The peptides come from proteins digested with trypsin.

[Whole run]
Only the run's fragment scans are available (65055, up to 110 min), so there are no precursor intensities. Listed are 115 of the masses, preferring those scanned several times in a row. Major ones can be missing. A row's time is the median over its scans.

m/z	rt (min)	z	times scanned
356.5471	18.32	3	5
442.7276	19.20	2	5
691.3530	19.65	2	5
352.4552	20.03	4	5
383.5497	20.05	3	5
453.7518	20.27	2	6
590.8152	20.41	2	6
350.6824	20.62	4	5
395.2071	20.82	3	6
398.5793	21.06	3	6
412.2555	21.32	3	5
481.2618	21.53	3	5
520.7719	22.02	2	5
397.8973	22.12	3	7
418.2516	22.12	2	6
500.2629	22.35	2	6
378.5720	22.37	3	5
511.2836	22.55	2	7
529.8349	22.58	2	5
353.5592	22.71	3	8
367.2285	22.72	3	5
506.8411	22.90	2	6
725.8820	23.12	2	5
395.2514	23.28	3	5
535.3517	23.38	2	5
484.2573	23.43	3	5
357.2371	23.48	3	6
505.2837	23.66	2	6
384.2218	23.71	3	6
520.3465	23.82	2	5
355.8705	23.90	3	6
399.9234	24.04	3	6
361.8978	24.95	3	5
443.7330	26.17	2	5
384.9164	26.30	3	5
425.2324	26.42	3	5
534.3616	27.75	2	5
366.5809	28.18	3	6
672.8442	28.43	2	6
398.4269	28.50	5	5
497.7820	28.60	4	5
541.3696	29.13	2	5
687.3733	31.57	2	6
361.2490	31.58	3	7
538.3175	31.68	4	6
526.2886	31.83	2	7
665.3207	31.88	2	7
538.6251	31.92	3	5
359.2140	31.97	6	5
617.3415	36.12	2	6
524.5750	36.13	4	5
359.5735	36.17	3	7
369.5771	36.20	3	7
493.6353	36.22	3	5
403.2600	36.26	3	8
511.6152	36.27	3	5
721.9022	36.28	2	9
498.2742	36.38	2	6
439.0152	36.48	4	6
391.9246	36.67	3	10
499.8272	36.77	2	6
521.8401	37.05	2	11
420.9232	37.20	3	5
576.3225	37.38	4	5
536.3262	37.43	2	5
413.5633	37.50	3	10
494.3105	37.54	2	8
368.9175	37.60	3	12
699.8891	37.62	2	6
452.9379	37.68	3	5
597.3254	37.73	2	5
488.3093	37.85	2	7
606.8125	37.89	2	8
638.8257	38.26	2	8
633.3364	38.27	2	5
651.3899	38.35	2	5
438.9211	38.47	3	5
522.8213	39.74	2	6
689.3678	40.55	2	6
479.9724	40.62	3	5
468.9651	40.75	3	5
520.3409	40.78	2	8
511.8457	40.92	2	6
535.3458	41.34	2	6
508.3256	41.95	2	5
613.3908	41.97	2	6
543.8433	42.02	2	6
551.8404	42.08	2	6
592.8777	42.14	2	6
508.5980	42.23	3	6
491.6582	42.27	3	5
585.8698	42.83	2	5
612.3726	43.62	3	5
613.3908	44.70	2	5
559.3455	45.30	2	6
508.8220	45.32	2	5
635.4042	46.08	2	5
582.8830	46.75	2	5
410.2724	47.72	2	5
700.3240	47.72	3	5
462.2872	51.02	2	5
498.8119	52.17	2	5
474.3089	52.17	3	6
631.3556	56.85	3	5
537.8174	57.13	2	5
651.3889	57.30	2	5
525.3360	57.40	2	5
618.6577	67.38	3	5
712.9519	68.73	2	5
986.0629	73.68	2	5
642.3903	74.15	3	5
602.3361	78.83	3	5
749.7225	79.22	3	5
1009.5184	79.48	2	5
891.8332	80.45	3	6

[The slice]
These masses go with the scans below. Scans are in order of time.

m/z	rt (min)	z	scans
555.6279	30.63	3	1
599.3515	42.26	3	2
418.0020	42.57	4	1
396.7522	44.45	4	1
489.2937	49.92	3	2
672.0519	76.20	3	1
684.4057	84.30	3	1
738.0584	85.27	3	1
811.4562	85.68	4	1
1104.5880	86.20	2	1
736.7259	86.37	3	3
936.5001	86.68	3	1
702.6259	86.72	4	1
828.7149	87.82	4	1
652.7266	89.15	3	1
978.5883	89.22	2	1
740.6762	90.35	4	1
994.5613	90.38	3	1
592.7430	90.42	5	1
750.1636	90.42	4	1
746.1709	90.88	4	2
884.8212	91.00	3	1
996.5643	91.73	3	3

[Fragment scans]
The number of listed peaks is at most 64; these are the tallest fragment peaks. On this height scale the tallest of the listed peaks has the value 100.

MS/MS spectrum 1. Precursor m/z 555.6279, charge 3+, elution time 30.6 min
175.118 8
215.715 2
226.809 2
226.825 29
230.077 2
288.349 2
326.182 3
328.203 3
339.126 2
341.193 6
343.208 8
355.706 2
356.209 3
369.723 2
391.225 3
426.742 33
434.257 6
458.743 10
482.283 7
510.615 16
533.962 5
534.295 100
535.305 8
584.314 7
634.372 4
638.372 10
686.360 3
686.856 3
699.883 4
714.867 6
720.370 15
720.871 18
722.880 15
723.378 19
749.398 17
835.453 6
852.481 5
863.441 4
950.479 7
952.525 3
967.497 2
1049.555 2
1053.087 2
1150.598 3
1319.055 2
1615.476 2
Possible peptides: {"[TMTpro]-ETVDNM[Oxidation]GVRPAR": "very strong, 99%"}
Peak identities:
175.118 8 y1
215.715 2 ?
226.809 2 ?
226.825 29 ?
230.077 2 ?
288.349 2 ?
326.182 3 y3-NH3
328.203 3 y6(2+)
339.126 2 ?
341.193 6 ?
343.208 8 y3
355.706 2 ?
356.209 3 ?
369.723 2 ?
391.225 3 ?
426.742 33 y8-CH4SO(2+)
434.257 6 b1
458.743 10 y8(2+)
482.283 7 y4-NH3
510.615 16 ?
533.962 5 ?
534.295 100 precursor-CH4SO(3+)
535.305 8 b2
584.314 7 ?
634.372 4 b3
638.372 10 y6-NH3
686.360 3 ?
686.856 3 ?
699.883 4 ?
714.867 6 ?
720.370 15 ?
720.871 18 ?
722.880 15 ?
723.378 19 ?
749.398 17 b4
835.453 6 ?
852.481 5 y8-CH4SO
863.441 4 b5
950.479 7 ?
952.525 3 ?
967.497 2 ?
1049.555 2 ?
1053.087 2 ?
1150.598 3 ?
1319.055 2 ?
1615.476 2 ?

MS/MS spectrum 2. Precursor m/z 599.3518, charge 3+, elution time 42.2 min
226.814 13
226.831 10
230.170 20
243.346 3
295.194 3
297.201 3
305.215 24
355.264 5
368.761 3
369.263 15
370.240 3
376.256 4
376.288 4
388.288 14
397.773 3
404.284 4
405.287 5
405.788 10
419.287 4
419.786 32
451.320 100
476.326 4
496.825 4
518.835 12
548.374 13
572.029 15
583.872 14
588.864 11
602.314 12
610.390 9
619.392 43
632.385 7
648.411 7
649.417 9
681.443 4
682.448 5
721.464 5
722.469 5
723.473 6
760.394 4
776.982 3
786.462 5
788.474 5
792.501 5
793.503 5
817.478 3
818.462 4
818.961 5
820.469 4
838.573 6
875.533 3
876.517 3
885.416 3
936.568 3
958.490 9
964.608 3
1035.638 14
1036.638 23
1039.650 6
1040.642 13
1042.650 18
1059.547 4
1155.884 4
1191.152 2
Possible peptides: {"[TMTpro]-K[TMTpro]TPTGTC[Trioxidation]K[TMTpro]": "strong, 90%"}
Peak identities:
226.814 13 ?
226.831 10 ?
230.170 20 ?
243.346 3 ?
295.194 3 ?
297.201 3 ?
305.215 24 cleaved tag
355.264 5 ?
368.761 3 ?
369.263 15 b1(2+)
370.240 3 ?
376.256 4 ?
376.288 4 ?
388.288 14 ?
397.773 3 ?
404.284 4 ?
405.287 5 ?
405.788 10 ?
419.287 4 ?
419.786 32 b2(2+)
451.320 100 y1
476.326 4 ?
496.825 4 ?
518.835 12 b4(2+)
548.374 13 ?
572.029 15 ?
583.872 14 ?
588.864 11 b6-H2O(2+)
602.314 12 y2
610.390 9 ?
619.392 43 ?
632.385 7 ?
648.411 7 ?
649.417 9 ?
681.443 4 ?
682.448 5 ?
721.464 5 ?
722.469 5 ?
723.473 6 ?
760.394 4 y4
776.982 3 ?
786.462 5 ?
788.474 5 ?
792.501 5 ?
793.503 5 ?
817.478 3 ?
818.462 4 ?
818.961 5 ?
820.469 4 ?
838.573 6 b2
875.533 3 ?
876.517 3 ?
885.416 3 ?
936.568 3 ?
958.490 9 y6
964.608 3 ?
1035.638 14 ?
1036.638 23 ?
1039.650 6 ?
1040.642 13 ?
1042.650 18 ?
1059.547 4 y7
1155.884 4 ?
1191.152 2 ?

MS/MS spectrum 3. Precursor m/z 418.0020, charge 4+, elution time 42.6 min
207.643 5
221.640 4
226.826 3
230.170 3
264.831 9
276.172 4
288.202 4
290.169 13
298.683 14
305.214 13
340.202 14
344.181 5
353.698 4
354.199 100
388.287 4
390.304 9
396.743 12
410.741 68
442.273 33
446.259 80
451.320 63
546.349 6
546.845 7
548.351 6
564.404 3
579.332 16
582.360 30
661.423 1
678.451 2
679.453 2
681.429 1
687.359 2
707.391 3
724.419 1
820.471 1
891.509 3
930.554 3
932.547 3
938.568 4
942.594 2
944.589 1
Possible peptides: {"[TMTpro]-HHQLAPVMK[TMTpro]": "very strong, 99%"}
Peak identities:
207.643 5 ?
221.640 4 b1(2+)
226.826 3 ?
230.170 3 ?
264.831 9 ?
276.172 4 ?
288.202 4 ?
290.169 13 b2(2+)
298.683 14 ?
305.214 13 cleaved tag
340.202 14 ?
344.181 5 ?
353.698 4 ?
354.199 100 b3(2+)
388.287 4 ?
390.304 9 ?
396.743 12 ?
410.741 68 b4(2+)
442.273 33 b1
446.259 80 b5(2+)
451.320 63 y1
546.349 6 ?
546.845 7 ?
548.351 6 ?
564.404 3 ?
579.332 16 b2
582.360 30 y2
661.423 1 ?
678.451 2 ?
679.453 2 ?
681.429 1 y3
687.359 2 ?
707.391 3 b3
724.419 1 ?
820.471 1 b4
891.509 3 b5
930.554 3 ?
932.547 3 ?
938.568 4 ?
942.594 2 ?
944.589 1 ?

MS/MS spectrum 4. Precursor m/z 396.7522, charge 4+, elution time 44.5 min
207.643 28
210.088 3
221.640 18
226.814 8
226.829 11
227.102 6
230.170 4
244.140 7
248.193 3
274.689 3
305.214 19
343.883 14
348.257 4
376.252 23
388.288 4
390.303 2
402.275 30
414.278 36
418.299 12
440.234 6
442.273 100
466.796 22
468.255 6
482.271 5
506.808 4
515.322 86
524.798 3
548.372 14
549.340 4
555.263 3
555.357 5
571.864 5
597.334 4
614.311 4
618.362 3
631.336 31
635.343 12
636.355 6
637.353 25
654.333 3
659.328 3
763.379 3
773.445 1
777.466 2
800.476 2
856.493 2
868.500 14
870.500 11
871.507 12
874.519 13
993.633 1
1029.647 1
Possible peptides: {"[TMTpro]-HIPEVRPK[TMTpro]": "very strong, 99%"}
Peak identities:
207.643 28 ?
210.088 3 ?
221.640 18 b1(2+)
226.814 8 ?
226.829 11 ?
227.102 6 int. PE
230.170 4 ?
244.140 7 ?
248.193 3 ?
274.689 3 y2(2+)
305.214 19 cleaved tag
343.883 14 y6(3+)
348.257 4 ?
376.252 23 ?
388.288 4 ?
390.303 2 ?
402.275 30 y4(2+)
414.278 36 a1
418.299 12 ?
440.234 6 ?
442.273 100 b1
466.796 22 y5(2+)
468.255 6 ?
482.271 5 int. PEVR
506.808 4 y6-NH3(2+)
515.322 86 y6(2+)
524.798 3 ?
548.372 14 y2
549.340 4 ?
555.263 3 ?
555.357 5 b2
571.864 5 y7(2+)
597.334 4 ?
614.311 4 ?
618.362 3 ?
631.336 31 ?
635.343 12 ?
636.355 6 ?
637.353 25 ?
654.333 3 ?
659.328 3 ?
763.379 3 ?
773.445 1 ?
777.466 2 ?
800.476 2 ?
856.493 2 ?
868.500 14 ?
870.500 11 ?
871.507 12 ?
874.519 13 ?
993.633 1 ?
1029.647 1 ?

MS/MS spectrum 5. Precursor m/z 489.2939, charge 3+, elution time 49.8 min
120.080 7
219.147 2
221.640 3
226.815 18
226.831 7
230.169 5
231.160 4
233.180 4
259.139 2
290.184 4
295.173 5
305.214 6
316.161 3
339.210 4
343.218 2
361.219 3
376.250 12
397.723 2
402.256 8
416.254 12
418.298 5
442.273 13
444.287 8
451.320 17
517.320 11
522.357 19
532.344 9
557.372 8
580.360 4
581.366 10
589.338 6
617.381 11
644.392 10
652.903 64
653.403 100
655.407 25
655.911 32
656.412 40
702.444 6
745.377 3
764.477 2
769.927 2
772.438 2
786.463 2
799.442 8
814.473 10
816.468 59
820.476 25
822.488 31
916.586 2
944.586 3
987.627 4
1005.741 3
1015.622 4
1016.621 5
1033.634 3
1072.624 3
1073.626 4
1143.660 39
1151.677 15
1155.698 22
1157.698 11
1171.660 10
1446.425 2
Possible peptides: {"[TMTpro]-HFISPEK[TMTpro]": "strong, 90%"}
Peak identities:
120.080 7 imm F
219.147 2 ?
221.640 3 b1(2+)
226.815 18 ?
226.831 7 ?
230.169 5 ?
231.160 4 ?
233.180 4 ?
259.139 2 ?
290.184 4 ?
295.173 5 b2(2+)
305.214 6 cleaved tag
316.161 3 ?
339.210 4 y3(2+)
343.218 2 ?
361.219 3 ?
376.250 12 ?
397.723 2 ?
402.256 8 ?
416.254 12 ?
418.298 5 ?
442.273 13 b1
444.287 8 ?
451.320 17 y1
517.320 11 ?
522.357 19 ?
532.344 9 ?
557.372 8 ?
580.360 4 y2
581.366 10 ?
589.338 6 b2
617.381 11 ?
644.392 10 ?
652.903 64 ?
653.403 100 ?
655.407 25 ?
655.911 32 ?
656.412 40 ?
702.444 6 ?
745.377 3 ?
764.477 2 ?
769.927 2 ?
772.438 2 ?
786.463 2 ?
799.442 8 ?
814.473 10 ?
816.468 59 ?
820.476 25 ?
822.488 31 ?
916.586 2 ?
944.586 3 ?
987.627 4 ?
1005.741 3 ?
1015.622 4 ?
1016.621 5 ?
1033.634 3 ?
1072.624 3 ?
1073.626 4 ?
1143.660 39 ?
1151.677 15 ?
1155.698 22 ?
1157.698 11 ?
1171.660 10 ?
1446.425 2 ?

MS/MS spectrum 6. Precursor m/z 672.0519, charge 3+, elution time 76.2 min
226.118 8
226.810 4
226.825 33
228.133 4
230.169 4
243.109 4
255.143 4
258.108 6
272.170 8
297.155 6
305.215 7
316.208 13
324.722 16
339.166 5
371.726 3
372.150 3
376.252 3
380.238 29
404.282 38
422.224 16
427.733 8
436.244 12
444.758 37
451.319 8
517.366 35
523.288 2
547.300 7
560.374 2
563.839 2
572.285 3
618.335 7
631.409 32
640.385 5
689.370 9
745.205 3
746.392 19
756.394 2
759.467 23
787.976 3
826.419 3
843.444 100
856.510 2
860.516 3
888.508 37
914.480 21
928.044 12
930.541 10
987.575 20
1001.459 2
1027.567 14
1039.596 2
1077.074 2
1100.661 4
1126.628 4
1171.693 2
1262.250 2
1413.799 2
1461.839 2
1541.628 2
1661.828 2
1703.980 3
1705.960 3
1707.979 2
Possible peptides: {"[TMTpro]-VLNQEVLAPGAAFQPR": "very strong, 99%"}
Peak identities:
226.118 8 int. QP
226.810 4 ?
226.825 33 ?
228.133 4 int. LN
230.169 4 ?
243.109 4 int. NQ
255.143 4 y2-NH3
258.108 6 int. QE
272.170 8 y2
297.155 6 int. APGA
305.215 7 cleaved tag
316.208 13 ?
324.722 16 ?
339.166 5 ?
371.726 3 ?
372.150 3 int. NQE
376.252 3 ?
380.238 29 ?
404.282 38 b1
422.224 16 y8(2+)
427.733 8 ?
436.244 12 ?
444.758 37 ?
451.319 8 ?
517.366 35 b2
523.288 2 ?
547.300 7 y4
560.374 2 ?
563.839 2 ?
572.285 3 int. PGAAFQ
618.335 7 y5
631.409 32 b3
640.385 5 ?
689.370 9 y6
745.205 3 ?
746.392 19 y7
756.394 2 ?
759.467 23 b4
787.976 3 ?
826.419 3 y8-NH3
843.444 100 y8
856.510 2 ?
860.516 3 a5
888.508 37 b5
914.480 21 y9
928.044 12 ?
930.541 10 ?
987.575 20 b6
1001.459 2 ?
1027.567 14 y10
1039.596 2 ?
1077.074 2 ?
1100.661 4 b7
1126.628 4 y11
1171.693 2 b8
1262.250 2 ?
1413.799 2 ?
1461.839 2 ?
1541.628 2 ?
1661.828 2 ?
1703.980 3 ?
1705.960 3 ?
1707.979 2 ?

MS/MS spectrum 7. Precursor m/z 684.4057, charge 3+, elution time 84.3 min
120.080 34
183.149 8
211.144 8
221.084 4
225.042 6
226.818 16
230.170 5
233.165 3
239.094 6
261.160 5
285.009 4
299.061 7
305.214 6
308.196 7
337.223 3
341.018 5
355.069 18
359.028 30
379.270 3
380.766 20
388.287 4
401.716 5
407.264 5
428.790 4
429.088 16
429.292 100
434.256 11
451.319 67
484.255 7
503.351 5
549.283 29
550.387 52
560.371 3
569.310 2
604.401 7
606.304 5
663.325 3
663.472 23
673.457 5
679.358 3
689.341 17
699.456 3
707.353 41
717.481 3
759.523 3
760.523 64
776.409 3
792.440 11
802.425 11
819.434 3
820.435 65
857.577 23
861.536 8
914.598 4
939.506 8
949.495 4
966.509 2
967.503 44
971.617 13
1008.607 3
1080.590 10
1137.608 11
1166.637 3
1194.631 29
Possible peptides: {"[TMTpro]-EN[Deamidated]GTIFLGGPPLVK[TMTpro]": "very strong, 99%"}
Peak identities:
120.080 34 imm F
183.149 8 int. PL-CO
211.144 8 int. PL
221.084 4 ?
225.042 6 ?
226.818 16 ?
230.170 5 ?
233.165 3 int. IF-CO
239.094 6 ?
261.160 5 int. IF
285.009 4 ?
299.061 7 ?
305.214 6 cleaved tag
308.196 7 int. PPL
337.223 3 ?
341.018 5 ?
355.069 18 ?
359.028 30 ?
379.270 3 ?
380.766 20 y4(2+)
388.287 4 ?
401.716 5 ?
407.264 5 int. PPLV
428.790 4 ?
429.088 16 ?
429.292 100 y5(2+)
434.256 11 b1
451.319 67 y1
484.255 7 ?
503.351 5 ?
549.283 29 b2
550.387 52 y2
560.371 3 ?
569.310 2 ?
604.401 7 ?
606.304 5 b3
663.325 3 ?
663.472 23 y3
673.457 5 ?
679.358 3 a4
689.341 17 b4-H2O
699.456 3 ?
707.353 41 b4
717.481 3 ?
759.523 3 ?
760.523 64 y4
776.409 3 ?
792.440 11 a5
802.425 11 b5-H2O
819.434 3 ?
820.435 65 b5
857.577 23 y5
861.536 8 ?
914.598 4 y6
939.506 8 a6
949.495 4 b6-H2O
966.509 2 ?
967.503 44 b6
971.617 13 y7
1008.607 3 ?
1080.590 10 b7
1137.608 11 b8
1166.637 3 a9
1194.631 29 b9

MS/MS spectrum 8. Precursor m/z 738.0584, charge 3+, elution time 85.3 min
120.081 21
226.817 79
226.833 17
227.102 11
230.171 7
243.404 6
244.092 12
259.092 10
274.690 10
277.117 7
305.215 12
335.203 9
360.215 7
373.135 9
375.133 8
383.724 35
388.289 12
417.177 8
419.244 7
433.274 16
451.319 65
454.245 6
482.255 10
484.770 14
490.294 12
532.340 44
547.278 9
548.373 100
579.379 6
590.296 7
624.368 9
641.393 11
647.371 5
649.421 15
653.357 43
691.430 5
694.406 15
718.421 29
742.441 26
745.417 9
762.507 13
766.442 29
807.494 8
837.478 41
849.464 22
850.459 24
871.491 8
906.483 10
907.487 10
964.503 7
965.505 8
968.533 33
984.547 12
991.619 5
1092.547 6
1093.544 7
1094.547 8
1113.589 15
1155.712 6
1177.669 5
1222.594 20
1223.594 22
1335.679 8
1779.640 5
Possible peptides: {"[TMTpro]-NAYIAFEMPETW[Trp->Kynurenin]K[TMTpro]": "strong, 90%"}
Peak identities:
120.081 21 imm F
226.817 79 ?
226.833 17 ?
227.102 11 ?
230.171 7 ?
243.404 6 ?
244.092 12 ?
259.092 10 ?
274.690 10 ?
277.117 7 ?
305.215 12 cleaved tag
335.203 9 ?
360.215 7 ?
373.135 9 ?
375.133 8 ?
383.724 35 ?
388.289 12 ?
417.177 8 ?
419.244 7 ?
433.274 16 ?
451.319 65 y1
454.245 6 ?
482.255 10 ?
484.770 14 y5(2+)
490.294 12 b2
532.340 44 ?
547.278 9 ?
548.373 100 ?
579.379 6 ?
590.296 7 ?
624.368 9 y2-NH3
641.393 11 y2
647.371 5 ?
649.421 15 ?
653.357 43 b3
691.430 5 ?
694.406 15 ?
718.421 29 ?
742.441 26 y3
745.417 9 ?
762.507 13 ?
766.442 29 b4
807.494 8 ?
837.478 41 b5
849.464 22 ?
850.459 24 ?
871.491 8 y4
906.483 10 ?
907.487 10 ?
964.503 7 ?
965.505 8 ?
968.533 33 y5
984.547 12 b6
991.619 5 ?
1092.547 6 ?
1093.544 7 ?
1094.547 8 ?
1113.589 15 b7
1155.712 6 ?
1177.669 5 ?
1222.594 20 ?
1223.594 22 ?
1335.679 8 ?
1779.640 5 ?

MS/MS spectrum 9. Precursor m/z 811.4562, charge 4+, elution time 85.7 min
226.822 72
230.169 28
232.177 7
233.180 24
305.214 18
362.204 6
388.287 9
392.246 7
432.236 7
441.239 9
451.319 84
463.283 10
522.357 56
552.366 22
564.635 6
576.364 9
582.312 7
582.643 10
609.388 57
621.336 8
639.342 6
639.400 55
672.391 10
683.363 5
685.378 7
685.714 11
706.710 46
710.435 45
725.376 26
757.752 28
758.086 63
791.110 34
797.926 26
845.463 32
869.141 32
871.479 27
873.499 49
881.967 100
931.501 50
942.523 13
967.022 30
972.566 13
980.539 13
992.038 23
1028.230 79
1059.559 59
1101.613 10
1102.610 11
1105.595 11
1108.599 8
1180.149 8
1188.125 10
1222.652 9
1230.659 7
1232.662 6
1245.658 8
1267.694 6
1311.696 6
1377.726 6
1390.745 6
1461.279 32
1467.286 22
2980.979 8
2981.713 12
Possible peptides: {"[TMTpro]-SAFDEFK[TMTpro]K[TMTpro]FEEVYASTK[TMTpro]": "very strong, 99%"}
Peak identities:
226.822 72 ?
230.169 28 ?
232.177 7 ?
233.180 24 ?
305.214 18 cleaved tag
362.204 6 ?
388.287 9 ?
392.246 7 b1
432.236 7 ?
441.239 9 ?
451.319 84 y1
463.283 10 b2
522.357 56 ?
552.366 22 y2
564.635 6 ?
576.364 9 ?
582.312 7 ?
582.643 10 ?
609.388 57 ?
621.336 8 ?
639.342 6 ?
639.400 55 y3
672.391 10 ?
683.363 5 ?
685.378 7 ?
685.714 11 ?
706.710 46 ?
710.435 45 y4
725.376 26 b4
757.752 28 b11(3+)
758.086 63 b11(3+) iso1
791.110 34 ?
797.926 26 ?
845.463 32 ?
869.141 32 ?
871.479 27 ?
873.499 49 y5
881.967 100 ?
931.501 50 b16(3+)
942.523 13 ?
967.022 30 ?
972.566 13 y6
980.539 13 ?
992.038 23 ?
1028.230 79 ?
1059.559 59 ?
1101.613 10 y7
1102.610 11 y7 iso1
1105.595 11 ?
1108.599 8 ?
1180.149 8 ?
1188.125 10 ?
1222.652 9 ?
1230.659 7 y8
1232.662 6 ?
1245.658 8 ?
1267.694 6 ?
1311.696 6 ?
1377.726 6 y9
1390.745 6 ?
1461.279 32 ?
1467.286 22 ?
2980.979 8 ?
2981.713 12 ?

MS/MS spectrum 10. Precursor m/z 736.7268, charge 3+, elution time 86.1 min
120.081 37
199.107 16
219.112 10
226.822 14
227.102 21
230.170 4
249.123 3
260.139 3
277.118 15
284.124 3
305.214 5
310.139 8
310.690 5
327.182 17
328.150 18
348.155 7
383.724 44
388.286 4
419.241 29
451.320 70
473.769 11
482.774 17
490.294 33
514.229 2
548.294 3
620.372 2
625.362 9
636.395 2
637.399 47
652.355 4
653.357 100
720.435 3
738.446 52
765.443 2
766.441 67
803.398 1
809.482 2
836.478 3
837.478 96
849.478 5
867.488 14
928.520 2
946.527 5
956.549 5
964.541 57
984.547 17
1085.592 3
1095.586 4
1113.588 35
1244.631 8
Relative to scan 8, the neutral mass is about 3.99 Da lighter. Shared peaks include that scan's b2, b3, b4, b5, b6, b7 and y1. Shifted by that mass, divided by the ion's charge: scan 8's y2 to 637.399, y3 to 738.446, y4 to 867.488, y5 to 964.541, y5(2+) to 482.774.
Possible peptides: {"[TMTpro]-NAYIAFEMPETWK[TMTpro]": "very strong, 99%"}
Peak identities:
120.081 37 imm F
199.107 16 int. PE-CO
219.112 10 int. AF
226.822 14 ?
227.102 21 int. PE
230.170 4 ?
249.123 3 int. FE-CO
260.139 3 ?
277.118 15 int. FE
284.124 3 ?
305.214 5 cleaved tag
310.139 8 int. PET-H2O
310.690 5 y2-NH3(2+)
327.182 17 ?
328.150 18 int. PET
348.155 7 int. AFE
383.724 44 ?
388.286 4 ?
419.241 29 ?
451.320 70 y1
473.769 11 y5-H2O(2+)
482.774 17 y5(2+)
490.294 33 b2
514.229 2 int. PETW
548.294 3 y6(2+)
620.372 2 y2-NH3
625.362 9 a3
636.395 2 ?
637.399 47 y2
652.355 4 ?
653.357 100 b3
720.435 3 y3-H2O
738.446 52 y3
765.443 2 ?
766.441 67 b4
803.398 1 ?
809.482 2 a5
836.478 3 ?
837.478 96 b5
849.478 5 y4-H2O
867.488 14 y4
928.520 2 ?
946.527 5 y5-H2O
956.549 5 a6
964.541 57 y5
984.547 17 b6
1085.592 3 a7
1095.586 4 y6
1113.588 35 b7
1244.631 8 b8

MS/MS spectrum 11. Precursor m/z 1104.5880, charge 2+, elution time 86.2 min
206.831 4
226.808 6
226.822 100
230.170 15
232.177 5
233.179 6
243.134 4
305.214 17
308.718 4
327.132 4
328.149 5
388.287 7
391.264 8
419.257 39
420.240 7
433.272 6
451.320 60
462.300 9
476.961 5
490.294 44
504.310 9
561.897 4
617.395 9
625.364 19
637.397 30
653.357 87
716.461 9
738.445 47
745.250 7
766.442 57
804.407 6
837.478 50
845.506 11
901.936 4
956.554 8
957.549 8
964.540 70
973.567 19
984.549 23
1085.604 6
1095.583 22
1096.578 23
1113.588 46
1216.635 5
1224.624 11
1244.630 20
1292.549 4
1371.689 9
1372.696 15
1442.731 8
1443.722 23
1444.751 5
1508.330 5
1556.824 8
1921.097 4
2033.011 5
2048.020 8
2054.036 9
The same neutral mass as scan 10, at another charge and at about the same time. Shared peaks include that scan's b6, b7, b8, y1, y2, y3, y5 and y6.
Possible peptides: {"[TMTpro]-NAYIAFEMPETWK[TMTpro]": "very strong, 99%"}
Peak identities:
206.831 4 ?
226.808 6 ?
226.822 100 ?
230.170 15 ?
232.177 5 ?
233.179 6 ?
243.134 4 ?
305.214 17 cleaved tag
308.718 4 ?
327.132 4 ?
328.149 5 int. PET
388.287 7 ?
391.264 8 a1
419.257 39 b1
420.240 7 ?
433.272 6 ?
451.320 60 y1
462.300 9 a2
476.961 5 ?
490.294 44 b2
504.310 9 ?
561.897 4 ?
617.395 9 ?
625.364 19 a3
637.397 30 y2
653.357 87 b3
716.461 9 ?
738.445 47 y3
745.250 7 ?
766.442 57 b4
804.407 6 ?
837.478 50 b5
845.506 11 ?
901.936 4 ?
956.554 8 a6
957.549 8 a6 iso1
964.540 70 y5
973.567 19 ?
984.549 23 b6
1085.604 6 ?
1095.583 22 y6
1096.578 23 y6 iso1
1113.588 46 b7
1216.635 5 a8
1224.624 11 y7
1244.630 20 b8
1292.549 4 ?
1371.689 9 y8
1372.696 15 y8 iso1
1442.731 8 y9
1443.722 23 ?
1444.751 5 ?
1508.330 5 ?
1556.824 8 ?
1921.097 4 ?
2033.011 5 ?
2048.020 8 ?
2054.036 9 ?

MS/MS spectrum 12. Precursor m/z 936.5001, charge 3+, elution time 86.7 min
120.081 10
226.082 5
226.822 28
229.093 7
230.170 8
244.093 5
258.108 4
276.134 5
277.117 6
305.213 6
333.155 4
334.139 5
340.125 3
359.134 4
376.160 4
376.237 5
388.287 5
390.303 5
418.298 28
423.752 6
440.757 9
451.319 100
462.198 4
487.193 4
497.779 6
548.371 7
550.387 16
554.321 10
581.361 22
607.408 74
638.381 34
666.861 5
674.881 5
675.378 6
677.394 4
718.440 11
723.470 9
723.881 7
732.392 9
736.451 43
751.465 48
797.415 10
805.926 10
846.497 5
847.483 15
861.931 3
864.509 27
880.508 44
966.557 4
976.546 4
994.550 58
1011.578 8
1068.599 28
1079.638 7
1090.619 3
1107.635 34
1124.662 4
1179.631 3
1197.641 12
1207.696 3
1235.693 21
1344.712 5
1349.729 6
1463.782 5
Possible peptides: {"[TMTpro]-LYGLENLQNNFEGFQEGVK[TMTpro]": "very strong, 99%"}
Peak identities:
120.081 10 imm F
226.082 5 int. EN-H2O
226.822 28 ?
229.093 7 int. NN
230.170 8 ?
244.093 5 int. EN
258.108 4 int. QE
276.134 5 int. FQ
277.117 6 int. FE
305.213 6 cleaved tag
333.155 4 int. GFQ
334.139 5 int. FEG
340.125 3 ?
359.134 4 ?
376.160 4 int. NNF
376.237 5 ?
388.287 5 ?
390.303 5 a1
418.298 28 b1
423.752 6 y5-H2O(2+)
440.757 9 ?
451.319 100 y1
462.198 4 int. EGFQ
487.193 4 ?
497.779 6 y6-NH3(2+)
548.371 7 ?
550.387 16 y2
554.321 10 ?
581.361 22 b2
607.408 74 y3
638.381 34 b3
666.861 5 ?
674.881 5 ?
675.378 6 ?
677.394 4 ?
718.440 11 y4-H2O
723.470 9 a4
723.881 7 ?
732.392 9 ?
736.451 43 y4
751.465 48 b4
797.415 10 ?
805.926 10 ?
846.497 5 y5-H2O
847.483 15 y5-NH3
861.931 3 ?
864.509 27 y5
880.508 44 b5
966.557 4 a6
976.546 4 b6-H2O
994.550 58 b6
1011.578 8 y6
1068.599 28 y7
1079.638 7 a7
1090.619 3 ?
1107.635 34 b7
1124.662 4 ?
1179.631 3 y8-H2O
1197.641 12 y8
1207.696 3 a8
1235.693 21 b8
1344.712 5 y9
1349.729 6 b9
1463.782 5 b10

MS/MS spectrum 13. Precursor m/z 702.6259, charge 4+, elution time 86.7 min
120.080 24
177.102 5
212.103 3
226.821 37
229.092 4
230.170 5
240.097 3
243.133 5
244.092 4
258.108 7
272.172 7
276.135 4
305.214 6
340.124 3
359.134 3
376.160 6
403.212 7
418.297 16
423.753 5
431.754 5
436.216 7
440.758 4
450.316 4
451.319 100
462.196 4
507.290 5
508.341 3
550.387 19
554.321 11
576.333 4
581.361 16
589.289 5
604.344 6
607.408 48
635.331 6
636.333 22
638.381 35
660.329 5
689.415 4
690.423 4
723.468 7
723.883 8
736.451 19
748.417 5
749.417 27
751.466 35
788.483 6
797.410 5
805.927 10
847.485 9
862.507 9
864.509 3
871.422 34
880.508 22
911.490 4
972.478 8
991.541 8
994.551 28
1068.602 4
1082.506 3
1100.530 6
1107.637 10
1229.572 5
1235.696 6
The same neutral mass as scan 12, at another charge and at about the same time. The peaks in common include that scan's b7, b8, y1, y2, y3, y4, y5 and y7.
Possible peptides: {"[TMTpro]-LYGLENLQNNFEGFQEGVK[TMTpro]": "very strong, 99%"}
Peak identities:
120.080 24 imm F
177.102 5 ?
212.103 3 ?
226.821 37 ?
229.092 4 int. NN
230.170 5 ?
240.097 3 int. QE-H2O
243.133 5 int. LE
244.092 4 int. EN
258.108 7 int. QE
272.172 7 ?
276.135 4 int. FQ
305.214 6 cleaved tag
340.124 3 ?
359.134 3 ?
376.160 6 int. NNF
403.212 7 ?
418.297 16 b1
423.753 5 y5-H2O(2+)
431.754 5 ?
436.216 7 ?
440.758 4 ?
450.316 4 ?
451.319 100 y1
462.196 4 int. EGFQ
507.290 5 ?
508.341 3 ?
550.387 19 y2
554.321 11 ?
576.333 4 ?
581.361 16 b2
589.289 5 ?
604.344 6 ?
607.408 48 y3
635.331 6 ?
636.333 22 ?
638.381 35 b3
660.329 5 ?
689.415 4 ?
690.423 4 ?
723.468 7 a4
723.883 8 ?
736.451 19 y4
748.417 5 ?
749.417 27 ?
751.466 35 b4
788.483 6 ?
797.410 5 ?
805.927 10 ?
847.485 9 y5-NH3
862.507 9 ?
864.509 3 y5
871.422 34 ?
880.508 22 b5
911.490 4 ?
972.478 8 ?
991.541 8 ?
994.551 28 b6
1068.602 4 y7
1082.506 3 ?
1100.530 6 ?
1107.637 10 b7
1229.572 5 ?
1235.696 6 b8

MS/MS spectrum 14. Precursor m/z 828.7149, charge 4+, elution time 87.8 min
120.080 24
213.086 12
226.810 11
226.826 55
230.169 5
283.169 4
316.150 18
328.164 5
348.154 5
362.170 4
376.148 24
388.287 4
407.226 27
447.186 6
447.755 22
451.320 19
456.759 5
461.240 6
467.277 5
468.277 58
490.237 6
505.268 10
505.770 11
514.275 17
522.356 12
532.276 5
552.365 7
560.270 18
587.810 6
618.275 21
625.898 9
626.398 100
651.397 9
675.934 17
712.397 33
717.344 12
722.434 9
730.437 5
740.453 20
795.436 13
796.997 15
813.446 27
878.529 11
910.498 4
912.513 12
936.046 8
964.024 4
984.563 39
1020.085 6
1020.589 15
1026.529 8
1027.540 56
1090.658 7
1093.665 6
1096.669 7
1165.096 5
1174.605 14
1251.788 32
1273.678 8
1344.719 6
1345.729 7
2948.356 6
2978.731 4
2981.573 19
Possible peptides: {"[TMTpro]-YPFTVDFVAPDYIEVPK[TMTpro]AEAK[TMTpro]": "very strong, 99%"}
Peak identities:
120.080 24 imm F
213.086 12 int. PD
226.810 11 ?
226.826 55 ?
230.169 5 ?
283.169 4 ?
316.150 18 int. TVD
328.164 5 ?
348.154 5 ?
362.170 4 int. VDF
376.148 24 int. PDY
388.287 4 ?
407.226 27 ?
447.186 6 int. APDY
447.755 22 ?
451.320 19 y1
456.759 5 ?
461.240 6 int. VDFV
467.277 5 ?
468.277 58 b1
490.237 6 ?
505.268 10 int. YIEV
505.770 11 ?
514.275 17 ?
522.356 12 y2
532.276 5 ?
552.365 7 ?
560.270 18 int. PFTVD
587.810 6 ?
618.275 21 int. PDYIE
625.898 9 ?
626.398 100 y6(2+)
651.397 9 y3
675.934 17 y7(2+)
712.397 33 b3
717.344 12 int. PDYIEV
722.434 9 y4
730.437 5 int. PK[TMTpro]AE
740.453 20 y8(2+)
795.436 13 b4-H2O
796.997 15 y9(2+)
813.446 27 b4
878.529 11 y10(2+)
910.498 4 ?
912.513 12 b5
936.046 8 y11(2+)
964.024 4 ?
984.563 39 y12(2+)
1020.085 6 y13(2+)
1020.589 15 ?
1026.529 8 ?
1027.540 56 b6
1090.658 7 ?
1093.665 6 ?
1096.669 7 ?
1165.096 5 ?
1174.605 14 b7
1251.788 32 y6
1273.678 8 b8
1344.719 6 b9
1345.729 7 b9 iso1
2948.356 6 ?
2978.731 4 ?
2981.573 19 ?

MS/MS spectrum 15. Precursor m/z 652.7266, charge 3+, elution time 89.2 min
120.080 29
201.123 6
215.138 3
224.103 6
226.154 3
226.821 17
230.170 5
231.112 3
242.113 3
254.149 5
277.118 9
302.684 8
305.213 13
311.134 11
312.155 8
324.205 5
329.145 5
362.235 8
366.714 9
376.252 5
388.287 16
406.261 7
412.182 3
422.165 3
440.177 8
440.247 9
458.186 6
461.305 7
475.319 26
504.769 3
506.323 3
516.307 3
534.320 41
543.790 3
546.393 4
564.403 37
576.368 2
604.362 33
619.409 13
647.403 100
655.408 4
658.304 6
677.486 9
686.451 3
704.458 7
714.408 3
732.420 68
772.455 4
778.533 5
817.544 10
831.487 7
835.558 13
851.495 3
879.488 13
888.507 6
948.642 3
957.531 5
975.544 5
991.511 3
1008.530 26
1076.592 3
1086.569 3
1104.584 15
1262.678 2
Possible peptides: {"[TMTpro]-GLEQFELGTLK[TMTpro]L": "very strong, 99%"}
Peak identities:
120.080 29 imm F
201.123 6 ?
215.138 3 int. TL
224.103 6 ?
226.154 3 ?
226.821 17 ?
230.170 5 ?
231.112 3 ?
242.113 3 ?
254.149 5 ?
277.118 9 int. FE
302.684 8 ?
305.213 13 cleaved tag
311.134 11 ?
312.155 8 ?
324.205 5 ?
329.145 5 ?
362.235 8 b1
366.714 9 ?
376.252 5 ?
388.287 16 ?
406.261 7 ?
412.182 3 ?
422.165 3 ?
440.177 8 ?
440.247 9 ?
458.186 6 ?
461.305 7 ?
475.319 26 b2
504.769 3 ?
506.323 3 ?
516.307 3 ?
534.320 41 ?
543.790 3 ?
546.393 4 y2-H2O
564.403 37 y2
576.368 2 a3
604.362 33 b3
619.409 13 ?
647.403 100 ?
655.408 4 ?
658.304 6 ?
677.486 9 y3
686.451 3 ?
704.458 7 int. GTLK[TMTpro]
714.408 3 b4-H2O
732.420 68 b4
772.455 4 ?
778.533 5 y4
817.544 10 y5-H2O
831.487 7 ?
835.558 13 y5
851.495 3 a5
879.488 13 b5
888.507 6 ?
948.642 3 y6
957.531 5 ?
975.544 5 ?
991.511 3 b6-NH3
1008.530 26 b6
1076.592 3 ?
1086.569 3 ?
1104.584 15 b7-NH3
1262.678 2 ?

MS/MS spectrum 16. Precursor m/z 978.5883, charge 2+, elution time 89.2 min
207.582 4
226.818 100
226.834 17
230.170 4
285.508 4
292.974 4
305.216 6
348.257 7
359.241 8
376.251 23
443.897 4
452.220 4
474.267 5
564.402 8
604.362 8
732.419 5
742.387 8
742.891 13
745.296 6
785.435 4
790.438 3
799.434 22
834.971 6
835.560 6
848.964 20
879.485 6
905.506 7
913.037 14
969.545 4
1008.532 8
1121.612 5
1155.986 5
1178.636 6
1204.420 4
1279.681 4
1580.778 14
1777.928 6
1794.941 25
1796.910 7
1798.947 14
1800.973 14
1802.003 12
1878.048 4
The same neutral mass as scan 15, in a different charge state and at about the same time. Shared peaks include scan 15's b3, b4, b5, b6, y2 and y5.
Possible peptides: {"[TMTpro]-GLEQFELGTLK[TMTpro]L": "very strong, 99%"}
Peak identities:
207.582 4 ?
226.818 100 ?
226.834 17 ?
230.170 4 ?
285.508 4 ?
292.974 4 ?
305.216 6 cleaved tag
348.257 7 ?
359.241 8 ?
376.251 23 ?
443.897 4 ?
452.220 4 ?
474.267 5 ?
564.402 8 y2
604.362 8 b3
732.419 5 b4
742.387 8 ?
742.891 13 ?
745.296 6 ?
785.435 4 ?
790.438 3 ?
799.434 22 ?
834.971 6 ?
835.560 6 y5
848.964 20 ?
879.485 6 b5
905.506 7 ?
913.037 14 b11(2+)
969.545 4 ?
1008.532 8 b6
1121.612 5 b7
1155.986 5 ?
1178.636 6 b8
1204.420 4 ?
1279.681 4 b9
1580.778 14 ?
1777.928 6 ?
1794.941 25 ?
1796.910 7 ?
1798.947 14 ?
1800.973 14 ?
1802.003 12 ?
1878.048 4 ?

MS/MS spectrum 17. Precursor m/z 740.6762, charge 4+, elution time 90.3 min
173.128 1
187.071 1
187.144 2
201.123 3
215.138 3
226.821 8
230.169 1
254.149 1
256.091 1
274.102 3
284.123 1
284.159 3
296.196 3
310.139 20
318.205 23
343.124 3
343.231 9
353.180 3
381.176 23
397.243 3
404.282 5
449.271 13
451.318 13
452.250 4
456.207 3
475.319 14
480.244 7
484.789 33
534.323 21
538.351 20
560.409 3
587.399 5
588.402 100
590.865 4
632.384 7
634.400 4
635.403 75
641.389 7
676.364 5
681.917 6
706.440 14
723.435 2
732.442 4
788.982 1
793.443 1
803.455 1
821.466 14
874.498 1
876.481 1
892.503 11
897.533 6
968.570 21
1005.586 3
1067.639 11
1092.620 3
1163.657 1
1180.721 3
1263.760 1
Possible peptides: {"[TMTpro]-VALPPDAVLTVTLSDASLADAPSK[TMTpro]": "very strong, 99%"}
Peak identities:
173.128 1 int. TV-CO
187.071 1 int. DA
187.144 2 int. LT-CO
201.123 3 int. TV
215.138 3 int. LT
226.821 8 ?
230.169 1 ?
254.149 1 ?
256.091 1 int. SDA-H2O
274.102 3 int. SDA
284.123 1 int. PDA
284.159 3 ?
296.196 3 ?
310.139 20 int. PPD
318.205 23 y3(2+)
343.124 3 ?
343.231 9 ?
353.180 3 ?
381.176 23 int. PPDA
397.243 3 ?
404.282 5 b1
449.271 13 ?
451.318 13 y1
452.250 4 ?
456.207 3 ?
475.319 14 b2
480.244 7 int. PPDAV
484.789 33 ?
534.323 21 ?
538.351 20 y2
560.409 3 a3
587.399 5 ?
588.402 100 b3
590.865 4 ?
632.384 7 ?
634.400 4 ?
635.403 75 y3
641.389 7 ?
676.364 5 ?
681.917 6 ?
706.440 14 y4
723.435 2 ?
732.442 4 ?
788.982 1 ?
793.443 1 ?
803.455 1 y5-H2O
821.466 14 y5
874.498 1 y6-H2O
876.481 1 ?
892.503 11 y6
897.533 6 b6
968.570 21 b7
1005.586 3 y7
1067.639 11 b8
1092.620 3 y8
1163.657 1 y9
1180.721 3 b9
1263.760 1 b10-H2O

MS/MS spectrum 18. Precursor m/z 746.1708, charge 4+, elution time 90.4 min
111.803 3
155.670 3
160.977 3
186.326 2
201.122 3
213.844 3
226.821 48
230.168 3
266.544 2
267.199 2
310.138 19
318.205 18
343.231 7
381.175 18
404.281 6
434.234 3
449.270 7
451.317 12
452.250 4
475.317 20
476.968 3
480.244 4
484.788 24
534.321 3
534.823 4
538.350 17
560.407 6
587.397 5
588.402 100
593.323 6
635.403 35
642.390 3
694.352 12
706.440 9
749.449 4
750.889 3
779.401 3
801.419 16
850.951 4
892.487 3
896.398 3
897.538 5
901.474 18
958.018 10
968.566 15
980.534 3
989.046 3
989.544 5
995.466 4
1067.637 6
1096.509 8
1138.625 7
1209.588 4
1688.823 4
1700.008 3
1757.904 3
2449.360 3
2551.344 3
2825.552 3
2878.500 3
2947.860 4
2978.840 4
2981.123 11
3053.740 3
Against scan 17, the neutral mass is about 21.98 Da heavier. The peaks in common include scan 17's b6, b7, b8, y1, y2, y3, y3(2+) and y4.
Possible peptides: {"[TMTpro]-VALPPDAVLTVTLSDASLADAPSK[TMTpro] with a sodium ion in place of a proton (+21.982 Da) (unlocalised)": "strong, 90%"}
Peak identities:
111.803 3 ?
155.670 3 ?
160.977 3 ?
186.326 2 ?
201.122 3 int. TV
213.844 3 ?
226.821 48 ?
230.168 3 ?
266.544 2 ?
267.199 2 ?
310.138 19 int. PPD
318.205 18 y3(2+)
343.231 7 ?
381.175 18 int. PPDA
404.281 6 b1
434.234 3 ?
449.270 7 ?
451.317 12 y1
452.250 4 ?
475.317 20 b2
476.968 3 ?
480.244 4 int. PPDAV
484.788 24 ?
534.321 3 ?
534.823 4 ?
538.350 17 y2
560.407 6 a3
587.397 5 ?
588.402 100 b3
593.323 6 y9(2+)
635.403 35 y3
642.390 3 ?
694.352 12 y11(2+)
706.440 9 y4
749.449 4 ?
750.889 3 y12(2+)
779.401 3 ?
801.419 16 y13(2+)
850.951 4 y14(2+)
892.487 3 ?
896.398 3 ?
897.538 5 b6
901.474 18 y15(2+)
958.018 10 y16(2+)
968.566 15 b7
980.534 3 ?
989.046 3 ?
989.544 5 ?
995.466 4 ?
1067.637 6 b8
1096.509 8 ?
1138.625 7 ?
1209.588 4 ?
1688.823 4 ?
1700.008 3 ?
1757.904 3 ?
2449.360 3 ?
2551.344 3 ?
2825.552 3 ?
2878.500 3 ?
2947.860 4 ?
2978.840 4 ?
2981.123 11 ?
3053.740 3 ?

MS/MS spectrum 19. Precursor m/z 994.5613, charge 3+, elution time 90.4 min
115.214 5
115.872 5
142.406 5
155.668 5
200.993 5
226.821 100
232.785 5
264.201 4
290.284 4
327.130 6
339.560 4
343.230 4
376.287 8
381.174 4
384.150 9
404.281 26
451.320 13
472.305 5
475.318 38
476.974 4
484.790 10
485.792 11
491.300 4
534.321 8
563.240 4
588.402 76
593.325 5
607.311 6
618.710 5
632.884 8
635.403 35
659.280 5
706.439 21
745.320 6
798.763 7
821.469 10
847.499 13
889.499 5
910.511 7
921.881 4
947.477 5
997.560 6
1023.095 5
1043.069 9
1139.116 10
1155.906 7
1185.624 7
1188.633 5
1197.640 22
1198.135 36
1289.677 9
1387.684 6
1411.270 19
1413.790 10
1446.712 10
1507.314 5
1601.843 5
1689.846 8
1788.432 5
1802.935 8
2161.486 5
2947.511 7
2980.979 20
Possible peptides: {"[TMTpro]-VALPPDAVLTVTLSDASLADAPSK[TMTpro] + a sodium ion in place of a proton (+21.982 Da) (site open)": "weak, 40%", "anything else": "weak, 60%"}
Peak identities:
115.214 5 ?
115.872 5 ?
142.406 5 ?
155.668 5 ?
200.993 5 ?
226.821 100 ?
232.785 5 ?
264.201 4 ?
290.284 4 ?
327.130 6 ?
339.560 4 ?
343.230 4 ?
376.287 8 a1
381.174 4 int. PPDA
384.150 9 ?
404.281 26 b1
451.320 13 y1
472.305 5 ?
475.318 38 b2
476.974 4 ?
484.790 10 ?
485.792 11 ?
491.300 4 ?
534.321 8 ?
563.240 4 ?
588.402 76 b3
593.325 5 y9(2+)
607.311 6 ?
618.710 5 ?
632.884 8 ?
635.403 35 y3
659.280 5 ?
706.439 21 y4
745.320 6 ?
798.763 7 y21(3+)
821.469 10 ?
847.499 13 ?
889.499 5 ?
910.511 7 ?
921.881 4 ?
947.477 5 ?
997.560 6 ?
1023.095 5 ?
1043.069 9 y18(2+)
1139.116 10 ?
1155.906 7 ?
1185.624 7 y9
1188.633 5 y21-H2O(2+)
1197.640 22 y21(2+)
1198.135 36 y21(2+) iso1
1289.677 9 y23(2+)
1387.684 6 y11
1411.270 19 ?
1413.790 10 ?
1446.712 10 ?
1507.314 5 ?
1601.843 5 y13
1689.846 8 ?
1788.432 5 ?
1802.935 8 ?
2161.486 5 ?
2947.511 7 ?
2980.979 20 ?

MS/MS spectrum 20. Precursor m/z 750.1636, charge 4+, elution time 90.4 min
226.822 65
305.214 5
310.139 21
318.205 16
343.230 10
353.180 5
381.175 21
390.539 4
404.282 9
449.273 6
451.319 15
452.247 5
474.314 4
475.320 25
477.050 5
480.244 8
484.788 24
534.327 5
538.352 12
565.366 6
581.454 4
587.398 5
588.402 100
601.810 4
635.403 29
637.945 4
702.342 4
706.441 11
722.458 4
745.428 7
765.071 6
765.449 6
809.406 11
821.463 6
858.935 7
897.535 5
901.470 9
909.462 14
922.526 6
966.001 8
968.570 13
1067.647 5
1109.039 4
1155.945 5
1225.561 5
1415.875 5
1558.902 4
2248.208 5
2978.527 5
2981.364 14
Against scan 17, this peptide measures about 37.95 Da heavier. Shared peaks include scan 17's b7, b8, y1, y2, y3, y3(2+), y4 and y5.
Possible peptides: {"[TMTpro]-VALPPDAVLTVTLSDASLADAPSK[TMTpro] with a calcium ion in place of two protons (+37.947 Da) (unlocalised)": "strong, 90%"}
Peak identities:
226.822 65 ?
305.214 5 cleaved tag
310.139 21 int. PPD
318.205 16 y3(2+)
343.230 10 ?
353.180 5 ?
381.175 21 int. PPDA
390.539 4 ?
404.282 9 b1
449.273 6 ?
451.319 15 y1
452.247 5 ?
474.314 4 ?
475.320 25 b2
477.050 5 ?
480.244 8 int. PPDAV
484.788 24 ?
534.327 5 ?
538.352 12 y2
565.366 6 ?
581.454 4 ?
587.398 5 ?
588.402 100 b3
601.810 4 ?
635.403 29 y3
637.945 4 ?
702.342 4 y11(2+)
706.441 11 y4
722.458 4 ?
745.428 7 ?
765.071 6 ?
765.449 6 ?
809.406 11 y13(2+)
821.463 6 y5
858.935 7 y14(2+)
897.535 5 b6
901.470 9 ?
909.462 14 y15(2+)
922.526 6 ?
966.001 8 y16(2+)
968.570 13 b7
1067.647 5 b8
1109.039 4 ?
1155.945 5 ?
1225.561 5 ?
1415.875 5 ?
1558.902 4 ?
2248.208 5 ?
2978.527 5 ?
2981.364 14 ?

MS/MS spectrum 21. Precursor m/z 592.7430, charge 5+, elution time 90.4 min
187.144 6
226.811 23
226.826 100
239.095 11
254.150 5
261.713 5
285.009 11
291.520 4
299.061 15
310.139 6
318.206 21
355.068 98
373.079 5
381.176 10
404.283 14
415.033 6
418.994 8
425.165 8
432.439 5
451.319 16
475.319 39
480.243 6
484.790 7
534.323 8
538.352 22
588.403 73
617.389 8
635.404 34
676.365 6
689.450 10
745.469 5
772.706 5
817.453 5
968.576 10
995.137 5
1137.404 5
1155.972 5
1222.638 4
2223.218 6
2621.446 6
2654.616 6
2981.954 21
The same neutral mass as scan 17, in a different charge state and at about the same time. Recurring here: scan 17's b1, b2, b3, b7, y1, y2, y3 and y3(2+).
Possible peptides: {"[TMTpro]-VALPPDAVLTVTLSDASLADAPSK[TMTpro]": "strong, 90%"}
Peak identities:
187.144 6 ?
226.811 23 ?
226.826 100 ?
239.095 11 ?
254.150 5 ?
261.713 5 ?
285.009 11 ?
291.520 4 ?
299.061 15 ?
310.139 6 int. PPD
318.206 21 y3(2+)
355.068 98 ?
373.079 5 ?
381.176 10 int. PPDA
404.283 14 b1
415.033 6 ?
418.994 8 ?
425.165 8 ?
432.439 5 ?
451.319 16 y1
475.319 39 b2
480.243 6 int. PPDAV
484.790 7 ?
534.323 8 ?
538.352 22 y2
588.403 73 b3
617.389 8 y3-H2O
635.404 34 y3
676.365 6 ?
689.450 10 ?
745.469 5 ?
772.706 5 ?
817.453 5 ?
968.576 10 b7
995.137 5 ?
1137.404 5 ?
1155.972 5 ?
1222.638 4 ?
2223.218 6 ?
2621.446 6 ?
2654.616 6 ?
2981.954 21 ?

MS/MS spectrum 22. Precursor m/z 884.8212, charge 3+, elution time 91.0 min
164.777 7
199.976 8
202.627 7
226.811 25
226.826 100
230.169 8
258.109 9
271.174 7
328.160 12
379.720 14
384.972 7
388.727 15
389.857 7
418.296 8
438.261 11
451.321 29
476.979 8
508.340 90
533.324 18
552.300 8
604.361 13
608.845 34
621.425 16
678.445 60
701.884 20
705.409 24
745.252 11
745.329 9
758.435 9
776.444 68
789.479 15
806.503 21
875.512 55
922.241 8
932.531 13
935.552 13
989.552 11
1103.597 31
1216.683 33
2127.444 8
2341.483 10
Possible peptides: {"[TMTpro]-LDATAVGGNIWDSLEQGLGK[TMTpro]": "very strong, 99%"}
Peak identities:
164.777 7 ?
199.976 8 ?
202.627 7 ?
226.811 25 ?
226.826 100 ?
230.169 8 ?
258.109 9 int. EQ
271.174 7 ?
328.160 12 int. VGGN
379.720 14 ?
384.972 7 ?
388.727 15 ?
389.857 7 ?
418.296 8 b1
438.261 11 ?
451.321 29 y1
476.979 8 ?
508.340 90 y2
533.324 18 b2
552.300 8 ?
604.361 13 b3
608.845 34 ?
621.425 16 y3
678.445 60 y4
701.884 20 ?
705.409 24 b4
745.252 11 ?
745.329 9 ?
758.435 9 b5-H2O
776.444 68 b5
789.479 15 y5-NH3
806.503 21 y5
875.512 55 b6
922.241 8 ?
932.531 13 b7
935.552 13 y6
989.552 11 b8
1103.597 31 b9
1216.683 33 b10
2127.444 8 ?
2341.483 10 ?

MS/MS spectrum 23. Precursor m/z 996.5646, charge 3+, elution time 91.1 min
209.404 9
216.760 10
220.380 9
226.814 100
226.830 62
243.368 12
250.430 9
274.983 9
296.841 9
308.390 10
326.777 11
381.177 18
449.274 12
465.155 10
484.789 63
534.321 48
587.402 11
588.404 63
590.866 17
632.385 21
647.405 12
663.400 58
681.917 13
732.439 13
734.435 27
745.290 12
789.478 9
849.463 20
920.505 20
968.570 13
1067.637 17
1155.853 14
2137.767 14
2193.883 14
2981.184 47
Possible peptides: {"[TMTpro]-VALPPDAVLTVTLSDASLADAPS[Formyl]K[TMTpro]": "weak, 40%", "anything else": "weak, 60%"}
Peak identities:
209.404 9 ?
216.760 10 ?
220.380 9 ?
226.814 100 ?
226.830 62 ?
243.368 12 ?
250.430 9 ?
274.983 9 ?
296.841 9 ?
308.390 10 ?
326.777 11 ?
381.177 18 int. PPDA
449.274 12 ?
465.155 10 ?
484.789 63 ?
534.321 48 ?
587.402 11 ?
588.404 63 b3
590.866 17 ?
632.385 21 ?
647.405 12 ?
663.400 58 y3
681.917 13 ?
732.439 13 ?
734.435 27 y4
745.290 12 ?
789.478 9 ?
849.463 20 y5
920.505 20 y6
968.570 13 b7
1067.637 17 b8
1155.853 14 ?
2137.767 14 ?
2193.883 14 ?
2981.184 47 ?

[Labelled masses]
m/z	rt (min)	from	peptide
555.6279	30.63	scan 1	[TMTpro]-ETVDNM[Oxidation]GVRPAR
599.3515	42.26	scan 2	[TMTpro]-K[TMTpro]TPTGTC[Trioxidation]K[TMTpro]
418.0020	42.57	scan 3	[TMTpro]-HHQLAPVMK[TMTpro]
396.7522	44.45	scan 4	[TMTpro]-HIPEVRPK[TMTpro]
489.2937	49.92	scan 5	[TMTpro]-HFISPEK[TMTpro]
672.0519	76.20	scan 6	[TMTpro]-VLNQEVLAPGAAFQPR
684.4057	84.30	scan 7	[TMTpro]-EN[Deamidated]GTIFLGGPPLVK[TMTpro]
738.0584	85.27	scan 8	[TMTpro]-NAYIAFEMPETW[Trp->Kynurenin]K[TMTpro]
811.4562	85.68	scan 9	[TMTpro]-SAFDEFK[TMTpro]K[TMTpro]FEEVYASTK[TMTpro]
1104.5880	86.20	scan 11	[TMTpro]-NAYIAFEMPETWK[TMTpro]
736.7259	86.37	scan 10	[TMTpro]-NAYIAFEMPETWK[TMTpro]
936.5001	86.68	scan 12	[TMTpro]-LYGLENLQNNFEGFQEGVK[TMTpro]
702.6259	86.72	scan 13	[TMTpro]-LYGLENLQNNFEGFQEGVK[TMTpro]
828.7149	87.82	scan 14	[TMTpro]-YPFTVDFVAPDYIEVPK[TMTpro]AEAK[TMTpro]
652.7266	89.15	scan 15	[TMTpro]-GLEQFELGTLK[TMTpro]L
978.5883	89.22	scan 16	[TMTpro]-GLEQFELGTLK[TMTpro]L
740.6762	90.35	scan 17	[TMTpro]-VALPPDAVLTVTLSDASLADAPSK[TMTpro]
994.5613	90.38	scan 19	[TMTpro]-VALPPDAVLTVTLSDASLADAPSK[TMTpro] and a sodium ion in place of a proton (+21.982 Da), position not fixed by the fragments (only a guess)
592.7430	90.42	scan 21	[TMTpro]-VALPPDAVLTVTLSDASLADAPSK[TMTpro]
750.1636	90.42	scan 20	[TMTpro]-VALPPDAVLTVTLSDASLADAPSK[TMTpro], carrying a calcium ion in place of two protons (+37.947 Da) at an undetermined site
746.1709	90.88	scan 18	[TMTpro]-VALPPDAVLTVTLSDASLADAPSK[TMTpro], carrying a sodium ion in place of a proton (+21.982 Da) at an undetermined site
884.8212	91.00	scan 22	[TMTpro]-LDATAVGGNIWDSLEQGLGK[TMTpro]
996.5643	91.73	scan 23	[TMTpro]-VALPPDAVLTVTLSDASLADAPS[Formyl]K[TMTpro] (only a guess)